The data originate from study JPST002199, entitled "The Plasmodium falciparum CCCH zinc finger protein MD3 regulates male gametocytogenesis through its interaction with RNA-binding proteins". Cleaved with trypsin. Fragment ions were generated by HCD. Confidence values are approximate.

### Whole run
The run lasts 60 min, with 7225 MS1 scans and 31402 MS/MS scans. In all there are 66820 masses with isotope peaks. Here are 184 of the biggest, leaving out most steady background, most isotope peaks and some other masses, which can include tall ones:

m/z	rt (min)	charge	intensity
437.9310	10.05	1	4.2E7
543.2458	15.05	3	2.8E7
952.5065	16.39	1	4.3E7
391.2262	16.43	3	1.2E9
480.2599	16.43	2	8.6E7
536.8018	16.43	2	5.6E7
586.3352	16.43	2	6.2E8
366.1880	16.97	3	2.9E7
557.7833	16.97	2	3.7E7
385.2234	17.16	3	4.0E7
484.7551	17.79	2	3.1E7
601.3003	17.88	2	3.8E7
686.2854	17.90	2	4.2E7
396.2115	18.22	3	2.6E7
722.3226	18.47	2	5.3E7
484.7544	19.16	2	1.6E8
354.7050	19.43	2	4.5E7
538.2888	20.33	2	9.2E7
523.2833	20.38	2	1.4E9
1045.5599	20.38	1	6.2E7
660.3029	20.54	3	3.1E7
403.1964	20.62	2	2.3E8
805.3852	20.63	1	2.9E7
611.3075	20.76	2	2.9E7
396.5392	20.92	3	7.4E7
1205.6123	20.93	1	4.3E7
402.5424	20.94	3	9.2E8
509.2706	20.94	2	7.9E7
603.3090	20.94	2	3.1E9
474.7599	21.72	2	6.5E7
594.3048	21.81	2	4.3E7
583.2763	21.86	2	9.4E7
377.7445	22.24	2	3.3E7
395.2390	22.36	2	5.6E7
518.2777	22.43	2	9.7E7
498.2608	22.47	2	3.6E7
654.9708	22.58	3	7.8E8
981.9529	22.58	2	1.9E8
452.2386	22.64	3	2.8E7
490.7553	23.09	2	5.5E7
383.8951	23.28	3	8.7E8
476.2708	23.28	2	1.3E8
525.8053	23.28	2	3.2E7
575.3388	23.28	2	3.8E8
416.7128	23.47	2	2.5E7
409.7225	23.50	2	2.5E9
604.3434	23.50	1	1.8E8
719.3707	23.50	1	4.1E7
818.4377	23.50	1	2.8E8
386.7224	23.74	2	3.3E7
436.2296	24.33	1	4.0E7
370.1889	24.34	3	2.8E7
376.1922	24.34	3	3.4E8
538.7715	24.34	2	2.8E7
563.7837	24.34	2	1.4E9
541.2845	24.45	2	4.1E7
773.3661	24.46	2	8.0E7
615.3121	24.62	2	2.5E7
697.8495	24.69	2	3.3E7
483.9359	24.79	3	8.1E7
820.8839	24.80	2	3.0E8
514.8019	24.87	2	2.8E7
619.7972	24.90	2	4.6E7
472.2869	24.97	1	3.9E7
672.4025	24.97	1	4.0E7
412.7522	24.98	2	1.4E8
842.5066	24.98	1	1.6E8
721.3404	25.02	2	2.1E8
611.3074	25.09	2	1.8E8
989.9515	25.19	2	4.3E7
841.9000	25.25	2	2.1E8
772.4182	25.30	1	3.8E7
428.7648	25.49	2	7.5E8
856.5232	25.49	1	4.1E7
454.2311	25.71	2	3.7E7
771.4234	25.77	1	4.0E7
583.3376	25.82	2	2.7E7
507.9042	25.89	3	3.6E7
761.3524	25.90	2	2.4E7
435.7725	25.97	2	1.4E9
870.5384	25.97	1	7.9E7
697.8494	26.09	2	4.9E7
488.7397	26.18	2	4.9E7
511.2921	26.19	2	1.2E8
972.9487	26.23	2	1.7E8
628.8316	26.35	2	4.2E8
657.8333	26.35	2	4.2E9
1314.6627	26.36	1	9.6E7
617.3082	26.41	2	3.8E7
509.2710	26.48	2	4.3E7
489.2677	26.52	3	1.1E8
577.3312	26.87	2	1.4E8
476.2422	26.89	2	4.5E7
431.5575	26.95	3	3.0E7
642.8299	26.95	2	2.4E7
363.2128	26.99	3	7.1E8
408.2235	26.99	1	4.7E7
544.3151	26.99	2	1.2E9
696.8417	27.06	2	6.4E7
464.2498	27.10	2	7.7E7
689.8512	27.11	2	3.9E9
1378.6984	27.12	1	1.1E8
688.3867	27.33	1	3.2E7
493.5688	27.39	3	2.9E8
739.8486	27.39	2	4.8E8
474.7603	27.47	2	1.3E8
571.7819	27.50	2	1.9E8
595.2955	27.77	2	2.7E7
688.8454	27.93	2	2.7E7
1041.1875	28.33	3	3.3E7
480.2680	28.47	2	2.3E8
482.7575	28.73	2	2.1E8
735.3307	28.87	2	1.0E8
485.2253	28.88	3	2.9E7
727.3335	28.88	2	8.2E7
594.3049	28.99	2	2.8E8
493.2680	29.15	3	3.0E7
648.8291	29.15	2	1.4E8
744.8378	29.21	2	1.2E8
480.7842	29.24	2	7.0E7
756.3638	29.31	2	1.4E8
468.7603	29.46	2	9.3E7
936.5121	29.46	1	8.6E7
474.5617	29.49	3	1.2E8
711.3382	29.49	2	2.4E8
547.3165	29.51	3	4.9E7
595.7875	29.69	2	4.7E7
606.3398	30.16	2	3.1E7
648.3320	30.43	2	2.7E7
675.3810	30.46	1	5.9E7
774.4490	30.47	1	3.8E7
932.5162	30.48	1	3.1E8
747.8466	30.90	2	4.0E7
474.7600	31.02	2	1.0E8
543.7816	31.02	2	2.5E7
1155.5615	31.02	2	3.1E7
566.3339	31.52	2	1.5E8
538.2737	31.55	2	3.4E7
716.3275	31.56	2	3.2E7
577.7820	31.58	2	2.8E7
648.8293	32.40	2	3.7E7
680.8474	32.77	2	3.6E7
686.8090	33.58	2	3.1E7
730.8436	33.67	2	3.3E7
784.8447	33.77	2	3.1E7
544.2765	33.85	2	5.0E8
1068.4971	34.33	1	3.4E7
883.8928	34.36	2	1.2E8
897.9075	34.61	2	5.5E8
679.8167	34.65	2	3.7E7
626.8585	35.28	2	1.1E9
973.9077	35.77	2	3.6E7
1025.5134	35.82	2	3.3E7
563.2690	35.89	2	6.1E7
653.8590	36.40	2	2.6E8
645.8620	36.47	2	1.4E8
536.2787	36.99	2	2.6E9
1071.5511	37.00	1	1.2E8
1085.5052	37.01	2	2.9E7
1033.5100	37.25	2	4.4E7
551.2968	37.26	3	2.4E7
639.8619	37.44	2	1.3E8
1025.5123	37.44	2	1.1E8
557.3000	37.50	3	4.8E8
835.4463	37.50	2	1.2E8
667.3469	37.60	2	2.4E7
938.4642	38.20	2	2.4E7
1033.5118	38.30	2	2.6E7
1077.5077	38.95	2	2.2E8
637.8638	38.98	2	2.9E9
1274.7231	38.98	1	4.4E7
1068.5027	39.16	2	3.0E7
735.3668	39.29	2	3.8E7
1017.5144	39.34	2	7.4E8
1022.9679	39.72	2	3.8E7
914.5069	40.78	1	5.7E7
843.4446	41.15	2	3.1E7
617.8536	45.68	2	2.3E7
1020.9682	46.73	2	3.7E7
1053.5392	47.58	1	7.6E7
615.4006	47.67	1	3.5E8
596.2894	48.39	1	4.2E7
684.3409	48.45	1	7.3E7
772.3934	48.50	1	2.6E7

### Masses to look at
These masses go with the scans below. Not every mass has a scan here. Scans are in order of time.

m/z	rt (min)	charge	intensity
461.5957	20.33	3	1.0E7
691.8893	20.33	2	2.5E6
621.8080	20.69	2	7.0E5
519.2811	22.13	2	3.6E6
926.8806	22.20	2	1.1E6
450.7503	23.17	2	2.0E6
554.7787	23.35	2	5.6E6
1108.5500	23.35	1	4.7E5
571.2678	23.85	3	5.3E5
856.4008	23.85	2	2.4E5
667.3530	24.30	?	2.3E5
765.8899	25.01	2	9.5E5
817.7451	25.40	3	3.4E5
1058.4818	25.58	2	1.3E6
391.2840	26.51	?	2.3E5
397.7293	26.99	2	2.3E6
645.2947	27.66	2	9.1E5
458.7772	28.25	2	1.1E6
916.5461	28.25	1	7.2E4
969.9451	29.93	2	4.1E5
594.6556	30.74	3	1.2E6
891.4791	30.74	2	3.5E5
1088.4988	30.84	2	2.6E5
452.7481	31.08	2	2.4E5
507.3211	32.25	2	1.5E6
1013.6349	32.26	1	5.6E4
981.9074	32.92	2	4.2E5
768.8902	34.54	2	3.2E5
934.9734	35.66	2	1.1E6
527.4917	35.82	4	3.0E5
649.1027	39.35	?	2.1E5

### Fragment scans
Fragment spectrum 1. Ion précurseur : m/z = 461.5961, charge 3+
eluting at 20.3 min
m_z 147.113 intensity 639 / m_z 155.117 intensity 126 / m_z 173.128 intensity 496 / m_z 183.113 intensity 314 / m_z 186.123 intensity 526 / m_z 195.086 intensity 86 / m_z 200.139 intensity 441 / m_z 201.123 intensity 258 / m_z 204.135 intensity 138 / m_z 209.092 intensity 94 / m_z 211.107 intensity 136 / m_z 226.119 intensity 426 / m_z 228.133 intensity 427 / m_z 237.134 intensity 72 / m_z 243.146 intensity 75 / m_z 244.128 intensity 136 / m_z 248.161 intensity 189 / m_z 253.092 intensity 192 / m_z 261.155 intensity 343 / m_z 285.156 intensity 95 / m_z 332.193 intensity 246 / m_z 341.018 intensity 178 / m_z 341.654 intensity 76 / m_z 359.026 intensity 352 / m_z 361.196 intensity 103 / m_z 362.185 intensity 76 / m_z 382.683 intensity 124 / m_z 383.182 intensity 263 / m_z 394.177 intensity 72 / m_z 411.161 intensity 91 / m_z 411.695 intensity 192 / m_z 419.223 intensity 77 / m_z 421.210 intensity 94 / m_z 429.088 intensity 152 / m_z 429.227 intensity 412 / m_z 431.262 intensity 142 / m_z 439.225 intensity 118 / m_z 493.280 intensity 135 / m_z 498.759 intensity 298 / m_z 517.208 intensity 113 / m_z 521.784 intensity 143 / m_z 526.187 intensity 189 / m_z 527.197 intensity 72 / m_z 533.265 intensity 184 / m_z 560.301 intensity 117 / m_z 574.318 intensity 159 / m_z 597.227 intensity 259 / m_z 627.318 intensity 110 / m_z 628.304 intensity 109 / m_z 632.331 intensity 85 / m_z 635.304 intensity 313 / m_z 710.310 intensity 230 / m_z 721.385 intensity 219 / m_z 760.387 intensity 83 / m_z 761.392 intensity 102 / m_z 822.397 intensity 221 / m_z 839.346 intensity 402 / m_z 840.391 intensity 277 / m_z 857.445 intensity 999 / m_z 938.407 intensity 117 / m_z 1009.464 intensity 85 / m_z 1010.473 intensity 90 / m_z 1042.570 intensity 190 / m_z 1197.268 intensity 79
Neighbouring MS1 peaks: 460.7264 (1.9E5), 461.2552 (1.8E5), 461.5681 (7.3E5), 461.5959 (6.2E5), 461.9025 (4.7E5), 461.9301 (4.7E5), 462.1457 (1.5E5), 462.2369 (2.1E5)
Ranked matches:
1. INIGKPQVNTNGK (0.99)
Matched peaks:
mz,ion
857.445,y8
147.113,y1
186.123,y2-H2O
200.139,a2
228.133,b2
429.227,y8 2+
1042.570,y10
533.265,y5
521.784,y10 2+
204.135,y2
211.107,b2-NH3
493.280,y9 2+
439.225,int(PQVN)
285.156,int(NIG)
632.331,y6
760.387,y7
419.223,y4

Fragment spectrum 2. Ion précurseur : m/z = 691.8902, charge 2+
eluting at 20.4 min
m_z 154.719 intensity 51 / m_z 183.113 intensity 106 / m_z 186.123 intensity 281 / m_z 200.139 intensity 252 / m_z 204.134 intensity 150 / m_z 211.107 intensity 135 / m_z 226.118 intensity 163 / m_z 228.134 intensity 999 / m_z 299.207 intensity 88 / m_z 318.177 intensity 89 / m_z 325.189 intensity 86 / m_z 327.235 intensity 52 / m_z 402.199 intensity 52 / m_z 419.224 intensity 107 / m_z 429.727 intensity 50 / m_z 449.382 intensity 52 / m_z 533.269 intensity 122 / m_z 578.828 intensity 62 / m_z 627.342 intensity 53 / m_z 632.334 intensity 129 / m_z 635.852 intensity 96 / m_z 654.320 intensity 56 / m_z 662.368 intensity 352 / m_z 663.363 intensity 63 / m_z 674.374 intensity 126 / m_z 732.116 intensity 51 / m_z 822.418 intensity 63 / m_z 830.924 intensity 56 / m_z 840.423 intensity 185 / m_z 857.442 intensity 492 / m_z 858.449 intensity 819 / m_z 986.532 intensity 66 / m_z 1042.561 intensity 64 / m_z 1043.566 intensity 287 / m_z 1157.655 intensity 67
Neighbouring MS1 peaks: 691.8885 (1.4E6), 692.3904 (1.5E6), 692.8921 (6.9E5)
Same neutral mass as scan 1, in a different charge state and at about the same time. Recurring here: that scan's b2, y2, y4, y5, y6, y8 and y10.
Ranked matches:
1. INIGKPQVNTNGK (0.99)
Matched peaks:
mz,ion
228.134,b2
857.442,y8
186.123,y2-H2O
200.139,a2
840.423,y8-NH3
226.118,int(PQ)
204.134,y2
211.107,b2-NH3
632.334,y6
533.269,y5
419.224,y4
318.177,y3
299.207,int(IGK)
325.189,int(PQV)
1042.561,y10
654.320,int(PQVNTN)
402.199,y4-NH3

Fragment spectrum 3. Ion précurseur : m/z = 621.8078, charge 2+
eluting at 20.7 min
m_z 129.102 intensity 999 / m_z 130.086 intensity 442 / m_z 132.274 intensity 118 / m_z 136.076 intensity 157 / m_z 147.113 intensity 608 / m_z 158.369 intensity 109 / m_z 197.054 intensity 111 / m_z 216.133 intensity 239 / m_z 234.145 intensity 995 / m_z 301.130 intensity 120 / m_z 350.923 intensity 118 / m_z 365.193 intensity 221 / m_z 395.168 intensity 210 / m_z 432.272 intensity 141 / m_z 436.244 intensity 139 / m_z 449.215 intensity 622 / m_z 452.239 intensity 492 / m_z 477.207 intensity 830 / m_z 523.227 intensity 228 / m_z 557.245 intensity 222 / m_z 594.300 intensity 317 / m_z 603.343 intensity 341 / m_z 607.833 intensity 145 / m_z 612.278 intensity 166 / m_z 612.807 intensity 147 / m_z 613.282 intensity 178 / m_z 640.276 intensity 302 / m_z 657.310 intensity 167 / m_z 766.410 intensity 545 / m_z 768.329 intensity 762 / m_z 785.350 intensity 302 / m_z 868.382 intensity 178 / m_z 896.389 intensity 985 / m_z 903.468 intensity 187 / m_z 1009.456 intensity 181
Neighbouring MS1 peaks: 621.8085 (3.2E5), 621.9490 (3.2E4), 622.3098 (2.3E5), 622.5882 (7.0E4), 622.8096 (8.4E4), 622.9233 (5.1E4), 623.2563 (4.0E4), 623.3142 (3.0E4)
Ranked matches:
1. (-17.03)-QEVHYQQISK (0.99)
Matched peaks:
mz,ion
129.102,y1-H2O
234.145,y2
896.389,b7
477.207,b4
768.329,b6
449.215,a4
147.113,y1
766.410,y6
452.239,y7 2+
130.086,y1-NH3
603.343,y5
640.276,b5
216.133,y2-H2O
557.245,int(HYQQ)
903.468,y7
1009.456,b8
612.278,a5
136.076,Imm-Y
612.807,p-H2O 2+
301.130,int(HY)

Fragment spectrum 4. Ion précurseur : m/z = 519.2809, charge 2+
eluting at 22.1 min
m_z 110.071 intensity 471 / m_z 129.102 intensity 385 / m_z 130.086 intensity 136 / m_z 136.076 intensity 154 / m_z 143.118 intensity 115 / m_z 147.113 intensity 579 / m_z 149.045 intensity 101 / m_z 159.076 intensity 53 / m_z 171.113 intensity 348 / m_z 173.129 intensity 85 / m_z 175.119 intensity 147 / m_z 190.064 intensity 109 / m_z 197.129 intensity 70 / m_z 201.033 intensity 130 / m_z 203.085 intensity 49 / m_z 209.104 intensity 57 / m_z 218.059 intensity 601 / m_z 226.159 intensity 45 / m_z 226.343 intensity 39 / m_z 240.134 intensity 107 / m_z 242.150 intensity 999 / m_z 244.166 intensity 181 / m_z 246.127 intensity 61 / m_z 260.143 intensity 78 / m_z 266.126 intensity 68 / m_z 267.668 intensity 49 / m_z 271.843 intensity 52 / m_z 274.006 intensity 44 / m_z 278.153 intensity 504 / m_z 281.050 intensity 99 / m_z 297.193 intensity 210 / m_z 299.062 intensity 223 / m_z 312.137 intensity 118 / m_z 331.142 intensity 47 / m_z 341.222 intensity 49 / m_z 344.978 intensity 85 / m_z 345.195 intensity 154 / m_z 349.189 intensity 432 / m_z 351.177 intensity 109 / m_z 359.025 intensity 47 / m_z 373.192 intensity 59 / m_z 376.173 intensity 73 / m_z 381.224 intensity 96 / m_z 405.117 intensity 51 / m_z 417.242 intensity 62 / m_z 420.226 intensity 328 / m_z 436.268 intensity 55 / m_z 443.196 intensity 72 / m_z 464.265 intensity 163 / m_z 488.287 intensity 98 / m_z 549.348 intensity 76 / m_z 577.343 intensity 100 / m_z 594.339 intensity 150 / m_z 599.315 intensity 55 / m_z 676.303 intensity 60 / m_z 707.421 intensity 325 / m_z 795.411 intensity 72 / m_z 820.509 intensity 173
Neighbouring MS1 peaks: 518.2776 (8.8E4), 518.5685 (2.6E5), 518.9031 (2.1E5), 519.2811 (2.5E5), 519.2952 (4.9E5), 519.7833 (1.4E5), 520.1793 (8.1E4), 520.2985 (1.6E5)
Ranked matches:
1. GC(+57.02)ILNVHPK (0.99)
Matched peaks:
mz,ion
218.059,b2
147.113,y1
110.071,Imm-H
129.102,y1-H2O
707.421,y6
244.166,y2
820.509,y7
464.265,int(LNVH)
594.339,y5
130.086,y1-NH3
190.064,a2
351.177,int(NVH)
381.224,y3
331.142,b3

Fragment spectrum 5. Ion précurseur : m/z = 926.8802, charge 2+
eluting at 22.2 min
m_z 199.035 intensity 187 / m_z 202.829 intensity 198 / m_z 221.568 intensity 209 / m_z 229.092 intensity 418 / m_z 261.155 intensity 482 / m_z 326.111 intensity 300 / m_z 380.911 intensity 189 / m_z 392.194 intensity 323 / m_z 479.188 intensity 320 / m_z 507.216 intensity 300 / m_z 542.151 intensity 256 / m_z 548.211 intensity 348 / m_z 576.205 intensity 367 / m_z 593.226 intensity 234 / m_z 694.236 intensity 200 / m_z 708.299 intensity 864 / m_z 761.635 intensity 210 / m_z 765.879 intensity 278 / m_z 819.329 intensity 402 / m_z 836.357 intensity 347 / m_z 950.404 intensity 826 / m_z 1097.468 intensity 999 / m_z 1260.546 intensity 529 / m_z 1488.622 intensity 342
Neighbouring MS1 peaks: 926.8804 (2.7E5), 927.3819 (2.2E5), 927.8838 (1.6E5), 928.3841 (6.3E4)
Ranked matches:
1. YSNNNYFNQSNDMNK (0.99)
Matched peaks:
mz,ion
1097.468,y9
708.299,y6
950.404,y8
1260.546,y10
261.155,y2
229.092,int(NN)
819.329,y7-NH3
576.205,b5-NH3
836.357,y7
1488.622,y12
392.194,y3
479.188,b4
507.216,y4
593.226,b5

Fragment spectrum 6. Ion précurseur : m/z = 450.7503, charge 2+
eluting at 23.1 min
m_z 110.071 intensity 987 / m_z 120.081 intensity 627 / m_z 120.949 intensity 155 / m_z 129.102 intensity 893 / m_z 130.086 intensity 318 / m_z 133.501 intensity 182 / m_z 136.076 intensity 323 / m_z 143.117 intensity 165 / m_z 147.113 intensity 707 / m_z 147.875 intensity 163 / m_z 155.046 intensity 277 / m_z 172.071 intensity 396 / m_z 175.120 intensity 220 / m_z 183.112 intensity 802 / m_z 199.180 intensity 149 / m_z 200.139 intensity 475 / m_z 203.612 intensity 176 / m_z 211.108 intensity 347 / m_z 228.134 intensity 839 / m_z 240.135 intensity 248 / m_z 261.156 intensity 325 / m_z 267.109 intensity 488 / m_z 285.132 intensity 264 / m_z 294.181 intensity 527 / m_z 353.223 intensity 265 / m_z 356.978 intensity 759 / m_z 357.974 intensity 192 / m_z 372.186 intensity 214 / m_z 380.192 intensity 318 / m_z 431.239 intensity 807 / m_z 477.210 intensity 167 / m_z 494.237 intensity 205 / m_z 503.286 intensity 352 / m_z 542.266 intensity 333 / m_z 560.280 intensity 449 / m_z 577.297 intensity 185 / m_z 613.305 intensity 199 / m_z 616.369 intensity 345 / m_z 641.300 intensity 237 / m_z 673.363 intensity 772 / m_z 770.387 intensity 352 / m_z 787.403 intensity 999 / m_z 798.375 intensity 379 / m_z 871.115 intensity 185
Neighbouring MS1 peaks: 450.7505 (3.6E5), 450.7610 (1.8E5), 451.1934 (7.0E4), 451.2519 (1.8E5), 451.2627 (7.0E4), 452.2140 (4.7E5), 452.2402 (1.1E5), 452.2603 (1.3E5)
Ranked matches:
1. LNIEHFK (0.99)
Matched peaks:
mz,ion
787.403,y6
110.071,Imm-H
129.102,y1-H2O
228.134,b2
431.239,y3
673.363,y5
147.113,y1
120.081,Imm-F
294.181,y2
267.109,int(EH)
200.139,a2
560.280,y4
770.387,y6-NH3
211.108,b2-NH3
542.266,y4-H2O
380.192,int(IEH)
130.086,y1-NH3
285.132,int(HF)
494.237,int(NIEH)

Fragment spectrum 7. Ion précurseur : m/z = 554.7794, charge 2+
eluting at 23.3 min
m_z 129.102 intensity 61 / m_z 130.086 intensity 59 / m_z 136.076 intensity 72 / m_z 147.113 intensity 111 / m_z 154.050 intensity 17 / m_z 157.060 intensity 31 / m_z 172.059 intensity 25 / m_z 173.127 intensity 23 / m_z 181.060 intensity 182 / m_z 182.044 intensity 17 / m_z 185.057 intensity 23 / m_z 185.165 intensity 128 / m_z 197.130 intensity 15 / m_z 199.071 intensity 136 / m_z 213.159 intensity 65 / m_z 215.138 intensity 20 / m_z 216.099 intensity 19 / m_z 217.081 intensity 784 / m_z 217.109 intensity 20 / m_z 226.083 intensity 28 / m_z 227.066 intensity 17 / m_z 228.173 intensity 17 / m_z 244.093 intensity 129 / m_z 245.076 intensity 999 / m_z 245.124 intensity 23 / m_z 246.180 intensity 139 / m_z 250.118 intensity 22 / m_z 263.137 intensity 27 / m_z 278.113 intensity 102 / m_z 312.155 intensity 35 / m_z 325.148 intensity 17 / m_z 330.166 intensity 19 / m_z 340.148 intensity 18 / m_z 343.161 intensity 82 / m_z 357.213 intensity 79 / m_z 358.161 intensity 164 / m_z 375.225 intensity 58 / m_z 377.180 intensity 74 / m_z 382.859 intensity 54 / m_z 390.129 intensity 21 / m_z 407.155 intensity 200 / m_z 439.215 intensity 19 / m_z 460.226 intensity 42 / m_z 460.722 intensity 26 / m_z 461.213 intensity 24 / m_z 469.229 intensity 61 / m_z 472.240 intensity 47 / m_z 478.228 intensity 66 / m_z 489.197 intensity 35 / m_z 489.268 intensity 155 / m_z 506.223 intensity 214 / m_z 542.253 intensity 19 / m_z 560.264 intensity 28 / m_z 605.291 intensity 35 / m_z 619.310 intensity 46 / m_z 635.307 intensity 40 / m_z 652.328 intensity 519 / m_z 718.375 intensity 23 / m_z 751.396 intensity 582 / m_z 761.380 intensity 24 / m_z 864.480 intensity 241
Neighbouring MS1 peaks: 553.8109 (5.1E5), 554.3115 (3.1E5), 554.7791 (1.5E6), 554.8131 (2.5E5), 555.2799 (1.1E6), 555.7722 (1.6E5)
Ranked matches:
1. DEIVYNEVK (0.99)
Matched peaks:
mz,ion
245.076,b2
217.081,a2
751.396,y6
652.328,y5
864.480,y7
506.223,int(VYNE)
407.155,int(YNE)
358.161,b3
489.268,y4
246.180,y2
244.093,int(NE)
185.165,int(IV-CO)
147.113,y1
278.113,int(YN)
343.161,int(NEV)
357.213,y3-H2O
377.180,int(VYN)
136.076,Imm-Y
213.159,int(IV)
129.102,y1-H2O
130.086,y1-NH3
375.225,y3
472.240,y4-NH3
635.307,y5-NH3
226.083,int(NE-H2O)
263.137,int(VY)
250.118,int(YN-CO)
216.099,int(NE-CO)
330.166,a3
439.215,b4-H2O
340.148,b3-H2O
227.066,b2-H2O
325.148,int(NEV-H2O)

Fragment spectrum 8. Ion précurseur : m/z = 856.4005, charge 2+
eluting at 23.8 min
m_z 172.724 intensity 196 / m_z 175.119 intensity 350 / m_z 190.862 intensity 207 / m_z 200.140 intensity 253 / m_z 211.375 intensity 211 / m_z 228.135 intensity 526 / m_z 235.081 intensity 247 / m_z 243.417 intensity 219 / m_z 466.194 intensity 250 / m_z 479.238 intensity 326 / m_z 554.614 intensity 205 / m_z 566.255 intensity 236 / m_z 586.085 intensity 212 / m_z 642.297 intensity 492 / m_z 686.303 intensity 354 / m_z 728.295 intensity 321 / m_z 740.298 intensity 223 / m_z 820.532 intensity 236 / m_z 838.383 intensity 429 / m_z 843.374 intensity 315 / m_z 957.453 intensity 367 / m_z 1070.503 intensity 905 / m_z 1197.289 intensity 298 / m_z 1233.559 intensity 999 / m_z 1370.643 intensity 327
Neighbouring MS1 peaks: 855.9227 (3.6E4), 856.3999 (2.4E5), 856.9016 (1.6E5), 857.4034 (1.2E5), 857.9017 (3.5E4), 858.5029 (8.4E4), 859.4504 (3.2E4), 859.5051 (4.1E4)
Ranked matches:
1. NLNHYNLNYNYNR (0.99)
Matched peaks:
mz,ion
1233.559,y9
1070.503,y8
228.135,b2
642.297,b5
175.119,y1
1370.643,y10
479.238,b4
843.374,y6
200.140,a2

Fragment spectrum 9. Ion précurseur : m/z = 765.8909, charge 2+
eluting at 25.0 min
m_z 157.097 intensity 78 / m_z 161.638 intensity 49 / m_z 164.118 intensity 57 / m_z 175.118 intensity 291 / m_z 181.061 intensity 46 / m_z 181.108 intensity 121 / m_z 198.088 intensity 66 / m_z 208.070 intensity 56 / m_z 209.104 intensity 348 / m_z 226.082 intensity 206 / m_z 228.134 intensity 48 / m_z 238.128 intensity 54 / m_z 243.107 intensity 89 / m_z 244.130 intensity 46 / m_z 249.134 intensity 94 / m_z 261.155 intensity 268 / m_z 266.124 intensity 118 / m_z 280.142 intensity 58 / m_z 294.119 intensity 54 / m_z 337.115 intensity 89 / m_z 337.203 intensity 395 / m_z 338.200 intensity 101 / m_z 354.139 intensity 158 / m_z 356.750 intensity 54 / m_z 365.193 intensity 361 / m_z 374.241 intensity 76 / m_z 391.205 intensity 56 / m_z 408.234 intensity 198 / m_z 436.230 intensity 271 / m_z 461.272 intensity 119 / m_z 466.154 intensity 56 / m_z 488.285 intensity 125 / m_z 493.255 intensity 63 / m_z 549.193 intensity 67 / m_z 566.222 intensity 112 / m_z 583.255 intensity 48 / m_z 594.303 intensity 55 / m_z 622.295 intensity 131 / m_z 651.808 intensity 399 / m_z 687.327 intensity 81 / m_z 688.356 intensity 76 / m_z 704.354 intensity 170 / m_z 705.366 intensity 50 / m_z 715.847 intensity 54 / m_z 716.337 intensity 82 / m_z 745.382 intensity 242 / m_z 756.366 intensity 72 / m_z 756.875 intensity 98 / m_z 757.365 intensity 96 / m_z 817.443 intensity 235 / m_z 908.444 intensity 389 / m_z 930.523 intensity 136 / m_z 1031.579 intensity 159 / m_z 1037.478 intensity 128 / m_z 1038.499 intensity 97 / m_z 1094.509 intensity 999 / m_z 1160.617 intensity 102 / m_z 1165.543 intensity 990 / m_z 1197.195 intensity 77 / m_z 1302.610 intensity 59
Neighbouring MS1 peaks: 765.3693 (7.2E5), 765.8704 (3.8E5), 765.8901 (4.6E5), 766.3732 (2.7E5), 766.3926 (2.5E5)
Ranked matches:
1. QNQETIINESINK (0.99)
Matched peaks:
mz,ion
261.155,y2
817.443,y7
226.082,b2-NH3
704.354,y6
1031.579,y9
354.139,b3-NH3
930.523,y8
461.272,y4
1160.617,y10
756.875,p-H2O 2+
243.107,b2
687.327,y6-NH3
374.241,y3
583.255,b5-H2O
244.130,y2-NH3

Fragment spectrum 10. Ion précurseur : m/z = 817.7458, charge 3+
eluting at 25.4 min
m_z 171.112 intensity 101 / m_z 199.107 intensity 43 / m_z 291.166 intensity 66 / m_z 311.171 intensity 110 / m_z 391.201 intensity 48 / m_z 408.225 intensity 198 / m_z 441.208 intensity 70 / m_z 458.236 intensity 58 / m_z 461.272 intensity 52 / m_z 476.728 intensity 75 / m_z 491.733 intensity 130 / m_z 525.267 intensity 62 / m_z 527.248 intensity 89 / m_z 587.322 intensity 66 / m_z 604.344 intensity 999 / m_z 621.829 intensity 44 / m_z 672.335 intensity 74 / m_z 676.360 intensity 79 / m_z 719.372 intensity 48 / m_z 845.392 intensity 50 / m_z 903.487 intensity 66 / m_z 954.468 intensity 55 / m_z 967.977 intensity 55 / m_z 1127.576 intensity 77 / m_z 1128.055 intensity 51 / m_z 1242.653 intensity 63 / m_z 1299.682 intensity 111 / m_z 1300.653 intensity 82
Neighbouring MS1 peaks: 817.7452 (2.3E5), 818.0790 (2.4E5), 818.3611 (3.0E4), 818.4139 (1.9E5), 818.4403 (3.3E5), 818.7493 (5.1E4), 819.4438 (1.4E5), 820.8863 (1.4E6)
Ranked matches:
1. TPGSSSGASLHAVGPNQGGLSQGLSGK (0.90)
Matched peaks:
mz,ion
491.733,b11 2+
1299.682,y14
171.112,a2
527.248,b12 2+
676.360,y7
1127.576,y12-H2O
291.166,y3
903.487,y10
1242.653,y13
461.272,y5
845.392,b10
621.829,y13 2+
199.107,b2

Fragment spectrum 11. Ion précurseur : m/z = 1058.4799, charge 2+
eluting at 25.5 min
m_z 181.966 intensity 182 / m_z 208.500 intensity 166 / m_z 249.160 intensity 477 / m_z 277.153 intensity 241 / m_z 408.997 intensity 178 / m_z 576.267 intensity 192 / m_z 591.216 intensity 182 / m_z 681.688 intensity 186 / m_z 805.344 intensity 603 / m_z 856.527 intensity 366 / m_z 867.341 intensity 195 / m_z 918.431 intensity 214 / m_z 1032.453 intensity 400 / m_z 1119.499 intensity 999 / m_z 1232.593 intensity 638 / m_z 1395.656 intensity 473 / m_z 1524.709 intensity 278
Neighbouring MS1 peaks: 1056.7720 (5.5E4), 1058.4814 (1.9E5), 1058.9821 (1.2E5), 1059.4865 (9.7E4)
Ranked matches:
1. YLSNNEYISNINDNNNSK (0.99)
Matched peaks:
mz,ion
1119.499,y10
1232.593,y11
805.344,y7
249.160,a2
1395.656,y12
1032.453,y9
1524.709,y13
277.153,b2
918.431,y8
867.341,b7-NH3
576.267,y5

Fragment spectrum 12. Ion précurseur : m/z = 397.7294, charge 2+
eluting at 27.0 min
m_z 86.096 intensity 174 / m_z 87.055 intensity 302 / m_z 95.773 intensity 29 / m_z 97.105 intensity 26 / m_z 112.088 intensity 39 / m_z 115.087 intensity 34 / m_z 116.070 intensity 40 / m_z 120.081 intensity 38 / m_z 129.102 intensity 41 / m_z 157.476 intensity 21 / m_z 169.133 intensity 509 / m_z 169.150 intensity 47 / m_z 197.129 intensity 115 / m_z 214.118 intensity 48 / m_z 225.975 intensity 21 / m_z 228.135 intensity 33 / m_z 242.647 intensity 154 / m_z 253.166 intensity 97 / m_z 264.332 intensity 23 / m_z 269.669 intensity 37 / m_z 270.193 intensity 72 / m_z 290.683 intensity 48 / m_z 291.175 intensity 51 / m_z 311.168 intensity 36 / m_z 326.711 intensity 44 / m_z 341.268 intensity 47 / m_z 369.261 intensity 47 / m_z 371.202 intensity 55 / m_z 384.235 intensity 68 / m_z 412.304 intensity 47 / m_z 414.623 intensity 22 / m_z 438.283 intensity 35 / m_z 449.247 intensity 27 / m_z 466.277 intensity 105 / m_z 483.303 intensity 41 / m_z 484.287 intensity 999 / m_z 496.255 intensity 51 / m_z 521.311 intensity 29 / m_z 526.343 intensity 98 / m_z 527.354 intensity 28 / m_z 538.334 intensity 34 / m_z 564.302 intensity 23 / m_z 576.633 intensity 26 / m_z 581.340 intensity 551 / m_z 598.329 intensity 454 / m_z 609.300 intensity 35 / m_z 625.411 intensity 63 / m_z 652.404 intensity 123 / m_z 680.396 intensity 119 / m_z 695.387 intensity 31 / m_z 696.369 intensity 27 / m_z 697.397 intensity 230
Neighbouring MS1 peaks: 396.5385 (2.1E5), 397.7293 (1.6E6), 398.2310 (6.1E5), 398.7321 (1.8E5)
Ranked matches: no reliable match

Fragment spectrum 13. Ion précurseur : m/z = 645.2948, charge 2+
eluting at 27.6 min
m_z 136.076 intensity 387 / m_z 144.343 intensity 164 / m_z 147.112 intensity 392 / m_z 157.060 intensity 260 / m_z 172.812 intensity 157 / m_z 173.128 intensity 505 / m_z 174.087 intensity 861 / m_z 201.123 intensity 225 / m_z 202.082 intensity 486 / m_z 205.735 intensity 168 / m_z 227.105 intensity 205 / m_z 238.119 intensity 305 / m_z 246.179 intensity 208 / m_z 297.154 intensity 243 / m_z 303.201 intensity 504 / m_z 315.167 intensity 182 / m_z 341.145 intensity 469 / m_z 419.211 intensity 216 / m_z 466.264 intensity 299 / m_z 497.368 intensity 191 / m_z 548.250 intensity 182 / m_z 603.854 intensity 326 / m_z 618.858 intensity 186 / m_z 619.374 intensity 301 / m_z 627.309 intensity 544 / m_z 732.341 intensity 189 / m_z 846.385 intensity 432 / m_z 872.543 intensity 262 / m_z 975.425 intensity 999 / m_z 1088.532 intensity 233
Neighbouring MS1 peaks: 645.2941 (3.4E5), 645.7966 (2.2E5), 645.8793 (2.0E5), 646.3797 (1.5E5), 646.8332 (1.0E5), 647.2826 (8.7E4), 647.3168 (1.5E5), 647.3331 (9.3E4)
Ranked matches:
1. NSLENYCYGVK (0.99)
Matched peaks:
mz,ion
975.425,y8
174.087,a2
173.128,int(SL-CO)
303.201,y3
202.082,b2
846.385,y7
147.112,y1
136.076,Imm-Y
466.264,y4
297.154,b3-H2O
201.123,int(SL)
246.179,y2
732.341,y6
315.167,b3

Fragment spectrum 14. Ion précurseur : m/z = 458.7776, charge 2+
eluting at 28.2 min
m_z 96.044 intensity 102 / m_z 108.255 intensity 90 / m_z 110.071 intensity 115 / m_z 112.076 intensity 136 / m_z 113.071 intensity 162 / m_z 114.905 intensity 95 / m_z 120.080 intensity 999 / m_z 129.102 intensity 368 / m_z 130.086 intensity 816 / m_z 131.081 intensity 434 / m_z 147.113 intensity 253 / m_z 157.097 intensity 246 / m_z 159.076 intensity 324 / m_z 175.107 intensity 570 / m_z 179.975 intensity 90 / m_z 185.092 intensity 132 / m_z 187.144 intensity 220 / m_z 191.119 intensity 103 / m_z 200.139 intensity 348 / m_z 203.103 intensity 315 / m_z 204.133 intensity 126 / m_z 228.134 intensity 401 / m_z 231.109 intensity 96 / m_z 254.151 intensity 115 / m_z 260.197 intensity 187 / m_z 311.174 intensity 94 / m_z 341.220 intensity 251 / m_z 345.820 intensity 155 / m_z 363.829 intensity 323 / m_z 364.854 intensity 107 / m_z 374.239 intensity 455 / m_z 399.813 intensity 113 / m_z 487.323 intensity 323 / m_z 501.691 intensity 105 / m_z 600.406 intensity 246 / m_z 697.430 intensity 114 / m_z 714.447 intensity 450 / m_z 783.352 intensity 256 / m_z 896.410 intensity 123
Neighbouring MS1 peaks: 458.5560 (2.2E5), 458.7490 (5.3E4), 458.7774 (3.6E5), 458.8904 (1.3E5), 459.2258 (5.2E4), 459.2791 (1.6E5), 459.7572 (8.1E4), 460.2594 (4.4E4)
Ranked matches:
1. TTNLINLK (0.98)
Matched peaks:
mz,ion
130.086,y1-NH3
175.107,a2
374.239,y3
714.447,y6
129.102,y1-H2O
487.323,y4
203.103,b2
147.113,y1
341.220,int(NLI)
600.406,y5
260.197,y2
185.092,b2-H2O
697.430,y6-NH3

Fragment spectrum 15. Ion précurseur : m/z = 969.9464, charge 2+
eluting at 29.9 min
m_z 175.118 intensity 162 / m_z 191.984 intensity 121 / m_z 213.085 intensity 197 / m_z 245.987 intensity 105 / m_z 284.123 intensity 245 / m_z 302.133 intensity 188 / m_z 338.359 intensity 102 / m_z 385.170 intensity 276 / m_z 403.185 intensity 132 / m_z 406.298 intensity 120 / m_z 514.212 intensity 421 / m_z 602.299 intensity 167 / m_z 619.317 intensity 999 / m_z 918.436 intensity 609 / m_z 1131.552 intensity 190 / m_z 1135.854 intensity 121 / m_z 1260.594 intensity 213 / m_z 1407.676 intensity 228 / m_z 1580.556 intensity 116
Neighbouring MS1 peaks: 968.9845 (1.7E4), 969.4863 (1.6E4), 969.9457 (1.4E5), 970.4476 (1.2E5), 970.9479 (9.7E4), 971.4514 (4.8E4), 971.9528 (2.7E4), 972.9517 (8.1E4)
Ranked matches:
1. (+42.01)-TSATEFENVGNQPPYSR (0.99)
Matched peaks:
mz,ion
619.317,y5
918.436,y8
514.212,b5-H2O
385.170,b4-H2O
284.123,b3-H2O
1407.676,y12
1260.594,y11
213.085,b2-H2O
1131.552,y10
302.133,b3
602.299,y5-NH3
175.118,y1
403.185,b4

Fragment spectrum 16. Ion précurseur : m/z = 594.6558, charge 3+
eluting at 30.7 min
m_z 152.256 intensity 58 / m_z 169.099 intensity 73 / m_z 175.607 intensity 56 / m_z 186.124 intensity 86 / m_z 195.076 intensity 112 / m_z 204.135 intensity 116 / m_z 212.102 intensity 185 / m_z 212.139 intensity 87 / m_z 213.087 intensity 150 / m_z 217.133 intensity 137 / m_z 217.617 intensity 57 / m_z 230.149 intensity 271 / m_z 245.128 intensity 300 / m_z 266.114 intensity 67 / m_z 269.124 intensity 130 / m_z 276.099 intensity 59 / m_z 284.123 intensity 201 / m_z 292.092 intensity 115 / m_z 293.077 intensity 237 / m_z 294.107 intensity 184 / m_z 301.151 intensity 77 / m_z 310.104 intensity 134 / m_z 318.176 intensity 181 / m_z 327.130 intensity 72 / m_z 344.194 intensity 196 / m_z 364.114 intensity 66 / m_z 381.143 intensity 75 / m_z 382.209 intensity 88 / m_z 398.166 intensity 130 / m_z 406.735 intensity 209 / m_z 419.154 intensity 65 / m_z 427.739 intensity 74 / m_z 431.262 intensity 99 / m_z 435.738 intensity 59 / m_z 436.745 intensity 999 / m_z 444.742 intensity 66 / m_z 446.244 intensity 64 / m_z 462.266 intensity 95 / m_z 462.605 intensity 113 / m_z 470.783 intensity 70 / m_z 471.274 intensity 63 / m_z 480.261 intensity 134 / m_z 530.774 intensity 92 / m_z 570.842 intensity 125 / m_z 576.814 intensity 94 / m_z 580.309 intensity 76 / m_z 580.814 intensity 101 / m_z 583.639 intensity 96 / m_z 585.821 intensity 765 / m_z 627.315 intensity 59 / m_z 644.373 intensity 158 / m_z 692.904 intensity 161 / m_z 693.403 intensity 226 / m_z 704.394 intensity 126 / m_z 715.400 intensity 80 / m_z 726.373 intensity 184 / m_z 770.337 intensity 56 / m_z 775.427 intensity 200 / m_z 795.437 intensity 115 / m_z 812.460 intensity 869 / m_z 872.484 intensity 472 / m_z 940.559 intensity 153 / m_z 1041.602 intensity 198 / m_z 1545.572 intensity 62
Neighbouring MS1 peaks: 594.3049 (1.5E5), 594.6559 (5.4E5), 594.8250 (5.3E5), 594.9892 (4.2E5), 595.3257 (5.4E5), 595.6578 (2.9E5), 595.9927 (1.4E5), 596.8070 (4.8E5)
Ranked matches:
1. NPDAPFVTKPGNILNGK (0.99)
Matched peaks:
mz,ion
812.460,y8
693.403,y13 2+ isotope
406.735,y8 2+
284.123,int(PDA)
1041.602,y10
344.194,int(PFV)
212.102,b2
318.176,y3
692.904,y13 2+
644.373,y12 2+
940.559,y9
310.104,b3-NH3
269.124,int(PGN)
398.166,b4
570.842,y11 2+
204.135,y2
795.437,y8-NH3
195.076,b2-NH3
431.262,y4
462.266,y9-NH3 2+
382.209,int(PGNI)
186.124,y2-H2O
715.400,y7
301.151,y3-NH3
381.143,b4-NH3
327.130,b3
470.783,y9 2+
627.315,int(PDAPFV)

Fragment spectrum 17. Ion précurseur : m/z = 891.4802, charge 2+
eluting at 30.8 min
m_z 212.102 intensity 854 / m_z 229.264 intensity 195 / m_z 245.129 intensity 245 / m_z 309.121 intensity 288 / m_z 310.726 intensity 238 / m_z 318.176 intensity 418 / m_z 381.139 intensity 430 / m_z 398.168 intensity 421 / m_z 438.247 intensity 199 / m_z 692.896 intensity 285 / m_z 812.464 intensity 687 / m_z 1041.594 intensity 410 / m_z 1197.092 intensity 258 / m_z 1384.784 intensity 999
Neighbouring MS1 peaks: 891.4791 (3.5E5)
The same neutral mass as scan 16, at another charge and at about the same time. Shared peaks include scan 16's b2, b4, y3, y8, y10 and y13 2+.
Ranked matches:
1. NPDAPFVTKPGNILNGK (0.90)
Matched peaks:
mz,ion
1384.784,y13
212.102,b2
812.464,y8
381.139,b4-NH3
398.168,b4
318.176,y3
1041.594,y10
309.121,b3-H2O
692.896,y13 2+
245.129,int(PF)

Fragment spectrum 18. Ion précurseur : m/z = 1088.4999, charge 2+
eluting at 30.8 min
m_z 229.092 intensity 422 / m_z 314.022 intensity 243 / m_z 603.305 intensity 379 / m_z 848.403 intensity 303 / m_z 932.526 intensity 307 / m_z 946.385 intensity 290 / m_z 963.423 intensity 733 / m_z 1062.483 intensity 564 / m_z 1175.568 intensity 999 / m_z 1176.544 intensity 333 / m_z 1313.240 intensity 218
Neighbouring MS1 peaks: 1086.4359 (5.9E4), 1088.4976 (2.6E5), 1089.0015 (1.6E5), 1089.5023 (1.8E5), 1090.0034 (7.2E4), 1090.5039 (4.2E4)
Ranked matches:
1. NNSTNENNILVDNMNDNLK (0.90)
Matched peaks:
mz,ion
1175.568,y10
963.423,y8
1062.483,y9
229.092,b2
603.305,y5
848.403,y7
946.385,y8-NH3

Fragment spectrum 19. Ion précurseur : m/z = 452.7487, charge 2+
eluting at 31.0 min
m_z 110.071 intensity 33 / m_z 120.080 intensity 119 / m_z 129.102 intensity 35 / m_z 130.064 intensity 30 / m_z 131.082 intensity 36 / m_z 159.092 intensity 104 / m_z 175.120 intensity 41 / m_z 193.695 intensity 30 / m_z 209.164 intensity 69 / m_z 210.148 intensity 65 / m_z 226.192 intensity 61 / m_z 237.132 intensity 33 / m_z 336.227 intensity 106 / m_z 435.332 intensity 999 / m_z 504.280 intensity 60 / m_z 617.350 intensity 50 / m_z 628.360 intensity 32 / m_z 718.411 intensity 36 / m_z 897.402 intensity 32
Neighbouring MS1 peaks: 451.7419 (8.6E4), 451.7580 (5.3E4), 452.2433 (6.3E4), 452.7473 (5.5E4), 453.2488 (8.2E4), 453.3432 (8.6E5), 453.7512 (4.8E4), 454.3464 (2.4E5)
Ranked matches:
1. WTILSER (0.90)
Matched peaks:
mz,ion
159.092,Imm-W
504.280,y4
617.350,y5
175.120,y1
718.411,y6

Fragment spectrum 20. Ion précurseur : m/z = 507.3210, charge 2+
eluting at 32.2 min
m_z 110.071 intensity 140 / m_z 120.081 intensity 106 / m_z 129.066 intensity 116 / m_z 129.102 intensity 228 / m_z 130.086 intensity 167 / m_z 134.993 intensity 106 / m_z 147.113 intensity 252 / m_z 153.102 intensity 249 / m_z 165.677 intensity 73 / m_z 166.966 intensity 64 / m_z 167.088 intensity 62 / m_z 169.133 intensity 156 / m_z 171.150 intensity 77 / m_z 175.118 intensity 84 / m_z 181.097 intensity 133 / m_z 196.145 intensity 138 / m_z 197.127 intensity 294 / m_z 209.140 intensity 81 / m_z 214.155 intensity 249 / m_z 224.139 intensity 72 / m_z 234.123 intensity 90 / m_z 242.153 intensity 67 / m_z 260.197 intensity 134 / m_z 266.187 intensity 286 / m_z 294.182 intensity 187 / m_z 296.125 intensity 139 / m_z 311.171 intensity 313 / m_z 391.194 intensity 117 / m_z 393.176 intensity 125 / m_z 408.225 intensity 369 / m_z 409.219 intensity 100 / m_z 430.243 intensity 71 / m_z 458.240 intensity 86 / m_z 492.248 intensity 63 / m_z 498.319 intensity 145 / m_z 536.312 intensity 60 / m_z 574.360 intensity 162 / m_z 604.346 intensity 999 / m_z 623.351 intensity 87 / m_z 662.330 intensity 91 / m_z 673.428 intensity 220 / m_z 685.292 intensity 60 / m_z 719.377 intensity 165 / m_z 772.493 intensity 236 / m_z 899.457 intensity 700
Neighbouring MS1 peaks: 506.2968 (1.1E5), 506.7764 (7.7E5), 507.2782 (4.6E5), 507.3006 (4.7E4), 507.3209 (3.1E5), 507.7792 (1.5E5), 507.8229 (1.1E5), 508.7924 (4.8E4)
Ranked matches:
1. QIVVNSILK (0.90)
Matched peaks:
mz,ion
147.113,y1
214.155,a2
772.493,y7
129.102,y1-H2O
673.428,y6
130.086,y1-NH3
574.360,y5
498.319,p-H2O 2+
260.197,y2
623.351,b6-H2O
224.139,b2-H2O
242.153,b2
536.312,b5-H2O

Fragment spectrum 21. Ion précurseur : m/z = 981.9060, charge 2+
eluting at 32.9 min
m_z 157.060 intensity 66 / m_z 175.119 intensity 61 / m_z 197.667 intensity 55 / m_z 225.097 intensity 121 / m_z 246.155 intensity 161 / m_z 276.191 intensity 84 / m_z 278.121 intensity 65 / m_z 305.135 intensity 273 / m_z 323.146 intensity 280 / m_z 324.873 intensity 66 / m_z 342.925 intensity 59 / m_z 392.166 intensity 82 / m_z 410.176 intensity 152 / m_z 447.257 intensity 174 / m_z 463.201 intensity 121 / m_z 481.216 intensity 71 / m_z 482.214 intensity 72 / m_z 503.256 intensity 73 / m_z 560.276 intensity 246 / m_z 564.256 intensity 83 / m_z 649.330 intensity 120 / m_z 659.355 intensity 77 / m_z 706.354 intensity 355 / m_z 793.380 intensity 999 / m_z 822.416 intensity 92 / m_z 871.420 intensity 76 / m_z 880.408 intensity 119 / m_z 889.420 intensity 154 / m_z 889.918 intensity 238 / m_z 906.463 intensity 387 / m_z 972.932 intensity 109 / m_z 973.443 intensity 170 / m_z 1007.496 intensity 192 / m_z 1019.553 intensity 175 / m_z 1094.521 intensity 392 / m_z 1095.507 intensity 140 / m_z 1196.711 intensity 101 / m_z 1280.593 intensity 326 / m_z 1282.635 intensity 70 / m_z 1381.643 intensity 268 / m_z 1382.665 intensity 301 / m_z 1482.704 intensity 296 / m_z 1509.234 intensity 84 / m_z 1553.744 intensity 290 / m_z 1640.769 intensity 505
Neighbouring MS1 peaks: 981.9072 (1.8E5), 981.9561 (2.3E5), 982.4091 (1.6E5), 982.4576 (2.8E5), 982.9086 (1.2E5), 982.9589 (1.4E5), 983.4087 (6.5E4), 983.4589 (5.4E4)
Ranked matches: no peptide assigned
A peptide near this m/z would explain some peaks: NAHSATTWSGQYVGGAEAR [z=2] - y1 175.119, y2 246.155, b3 323.146, b4 410.176, b5 481.216, y5 503.256, y6 560.276, y8 822.416, y10 1007.496, y11 1094.521, y13 1381.643, y14 1482.704, y15 1553.744, y16 1640.769

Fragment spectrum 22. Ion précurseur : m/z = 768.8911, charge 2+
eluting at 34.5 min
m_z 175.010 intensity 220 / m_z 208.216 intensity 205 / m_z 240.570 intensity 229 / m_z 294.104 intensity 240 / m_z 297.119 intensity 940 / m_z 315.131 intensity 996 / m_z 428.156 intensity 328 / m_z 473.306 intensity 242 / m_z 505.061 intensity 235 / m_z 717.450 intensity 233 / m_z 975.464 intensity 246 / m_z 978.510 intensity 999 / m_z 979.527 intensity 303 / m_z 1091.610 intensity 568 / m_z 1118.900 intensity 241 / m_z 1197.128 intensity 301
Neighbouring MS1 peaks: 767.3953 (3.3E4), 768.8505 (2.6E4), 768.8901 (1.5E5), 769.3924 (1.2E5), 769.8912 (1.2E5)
Ranked matches:
1. EANMLYENVNVLK (0.90)
Matched peaks:
mz,ion
978.510,y8
315.131,b3
297.119,b3-H2O
1091.610,y9
428.156,b4-H2O
473.306,y4

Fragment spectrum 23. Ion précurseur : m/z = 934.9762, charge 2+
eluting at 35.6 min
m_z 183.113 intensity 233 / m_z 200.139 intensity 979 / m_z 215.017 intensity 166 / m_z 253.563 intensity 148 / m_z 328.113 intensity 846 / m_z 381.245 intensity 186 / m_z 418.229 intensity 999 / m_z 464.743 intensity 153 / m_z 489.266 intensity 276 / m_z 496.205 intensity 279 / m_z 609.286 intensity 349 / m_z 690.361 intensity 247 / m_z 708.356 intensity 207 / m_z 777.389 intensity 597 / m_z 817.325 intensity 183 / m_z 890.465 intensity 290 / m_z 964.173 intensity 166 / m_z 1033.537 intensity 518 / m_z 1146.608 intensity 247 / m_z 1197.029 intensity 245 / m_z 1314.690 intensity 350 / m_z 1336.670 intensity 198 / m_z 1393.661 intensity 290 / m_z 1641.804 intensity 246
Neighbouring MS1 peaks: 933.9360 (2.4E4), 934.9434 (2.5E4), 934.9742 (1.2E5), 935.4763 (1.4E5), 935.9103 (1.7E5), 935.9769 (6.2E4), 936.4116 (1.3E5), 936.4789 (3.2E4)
Ranked matches:
1. NIPDDPAIVSMNIAPSSK (0.90)
Matched peaks:
mz,ion
418.229,y4
200.139,a2
328.113,int(PDD)
1033.537,y10
1314.690,y13
609.286,int(PDDPAI)
496.205,int(PDDPA)
489.266,y5
1146.608,y11
1641.804,y16
381.245,int(PAIV)

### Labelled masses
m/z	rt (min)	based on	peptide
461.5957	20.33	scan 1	INIGKPQVNTNGK
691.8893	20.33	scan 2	INIGKPQVNTNGK
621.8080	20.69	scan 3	(-17.03)-QEVHYQQISK
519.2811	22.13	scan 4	GC(+57.02)ILNVHPK
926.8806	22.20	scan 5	YSNNNYFNQSNDMNK
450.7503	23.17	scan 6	LNIEHFK
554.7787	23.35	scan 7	DEIVYNEVK
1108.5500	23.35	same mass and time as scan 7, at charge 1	DEIVYNEVK
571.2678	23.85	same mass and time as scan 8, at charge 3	NLNHYNLNYNYNR
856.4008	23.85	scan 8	NLNHYNLNYNYNR
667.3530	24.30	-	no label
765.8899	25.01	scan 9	QNQETIINESINK
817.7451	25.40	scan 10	TPGSSSGASLHAVGPNQGGLSQGLSGK
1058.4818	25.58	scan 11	YLSNNEYISNINDNNNSK
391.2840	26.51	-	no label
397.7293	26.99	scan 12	no label
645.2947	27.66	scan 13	NSLENYCYGVK
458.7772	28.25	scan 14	TTNLINLK
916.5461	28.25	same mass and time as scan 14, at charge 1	TTNLINLK
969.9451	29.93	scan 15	(+42.01)-TSATEFENVGNQPPYSR
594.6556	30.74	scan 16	NPDAPFVTKPGNILNGK
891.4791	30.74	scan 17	NPDAPFVTKPGNILNGK
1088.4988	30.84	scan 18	NNSTNENNILVDNMNDNLK
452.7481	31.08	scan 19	WTILSER
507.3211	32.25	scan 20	QIVVNSILK
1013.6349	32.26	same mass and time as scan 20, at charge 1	QIVVNSILK
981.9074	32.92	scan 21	no label
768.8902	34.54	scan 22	EANMLYENVNVLK
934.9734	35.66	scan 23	NIPDDPAIVSMNIAPSSK
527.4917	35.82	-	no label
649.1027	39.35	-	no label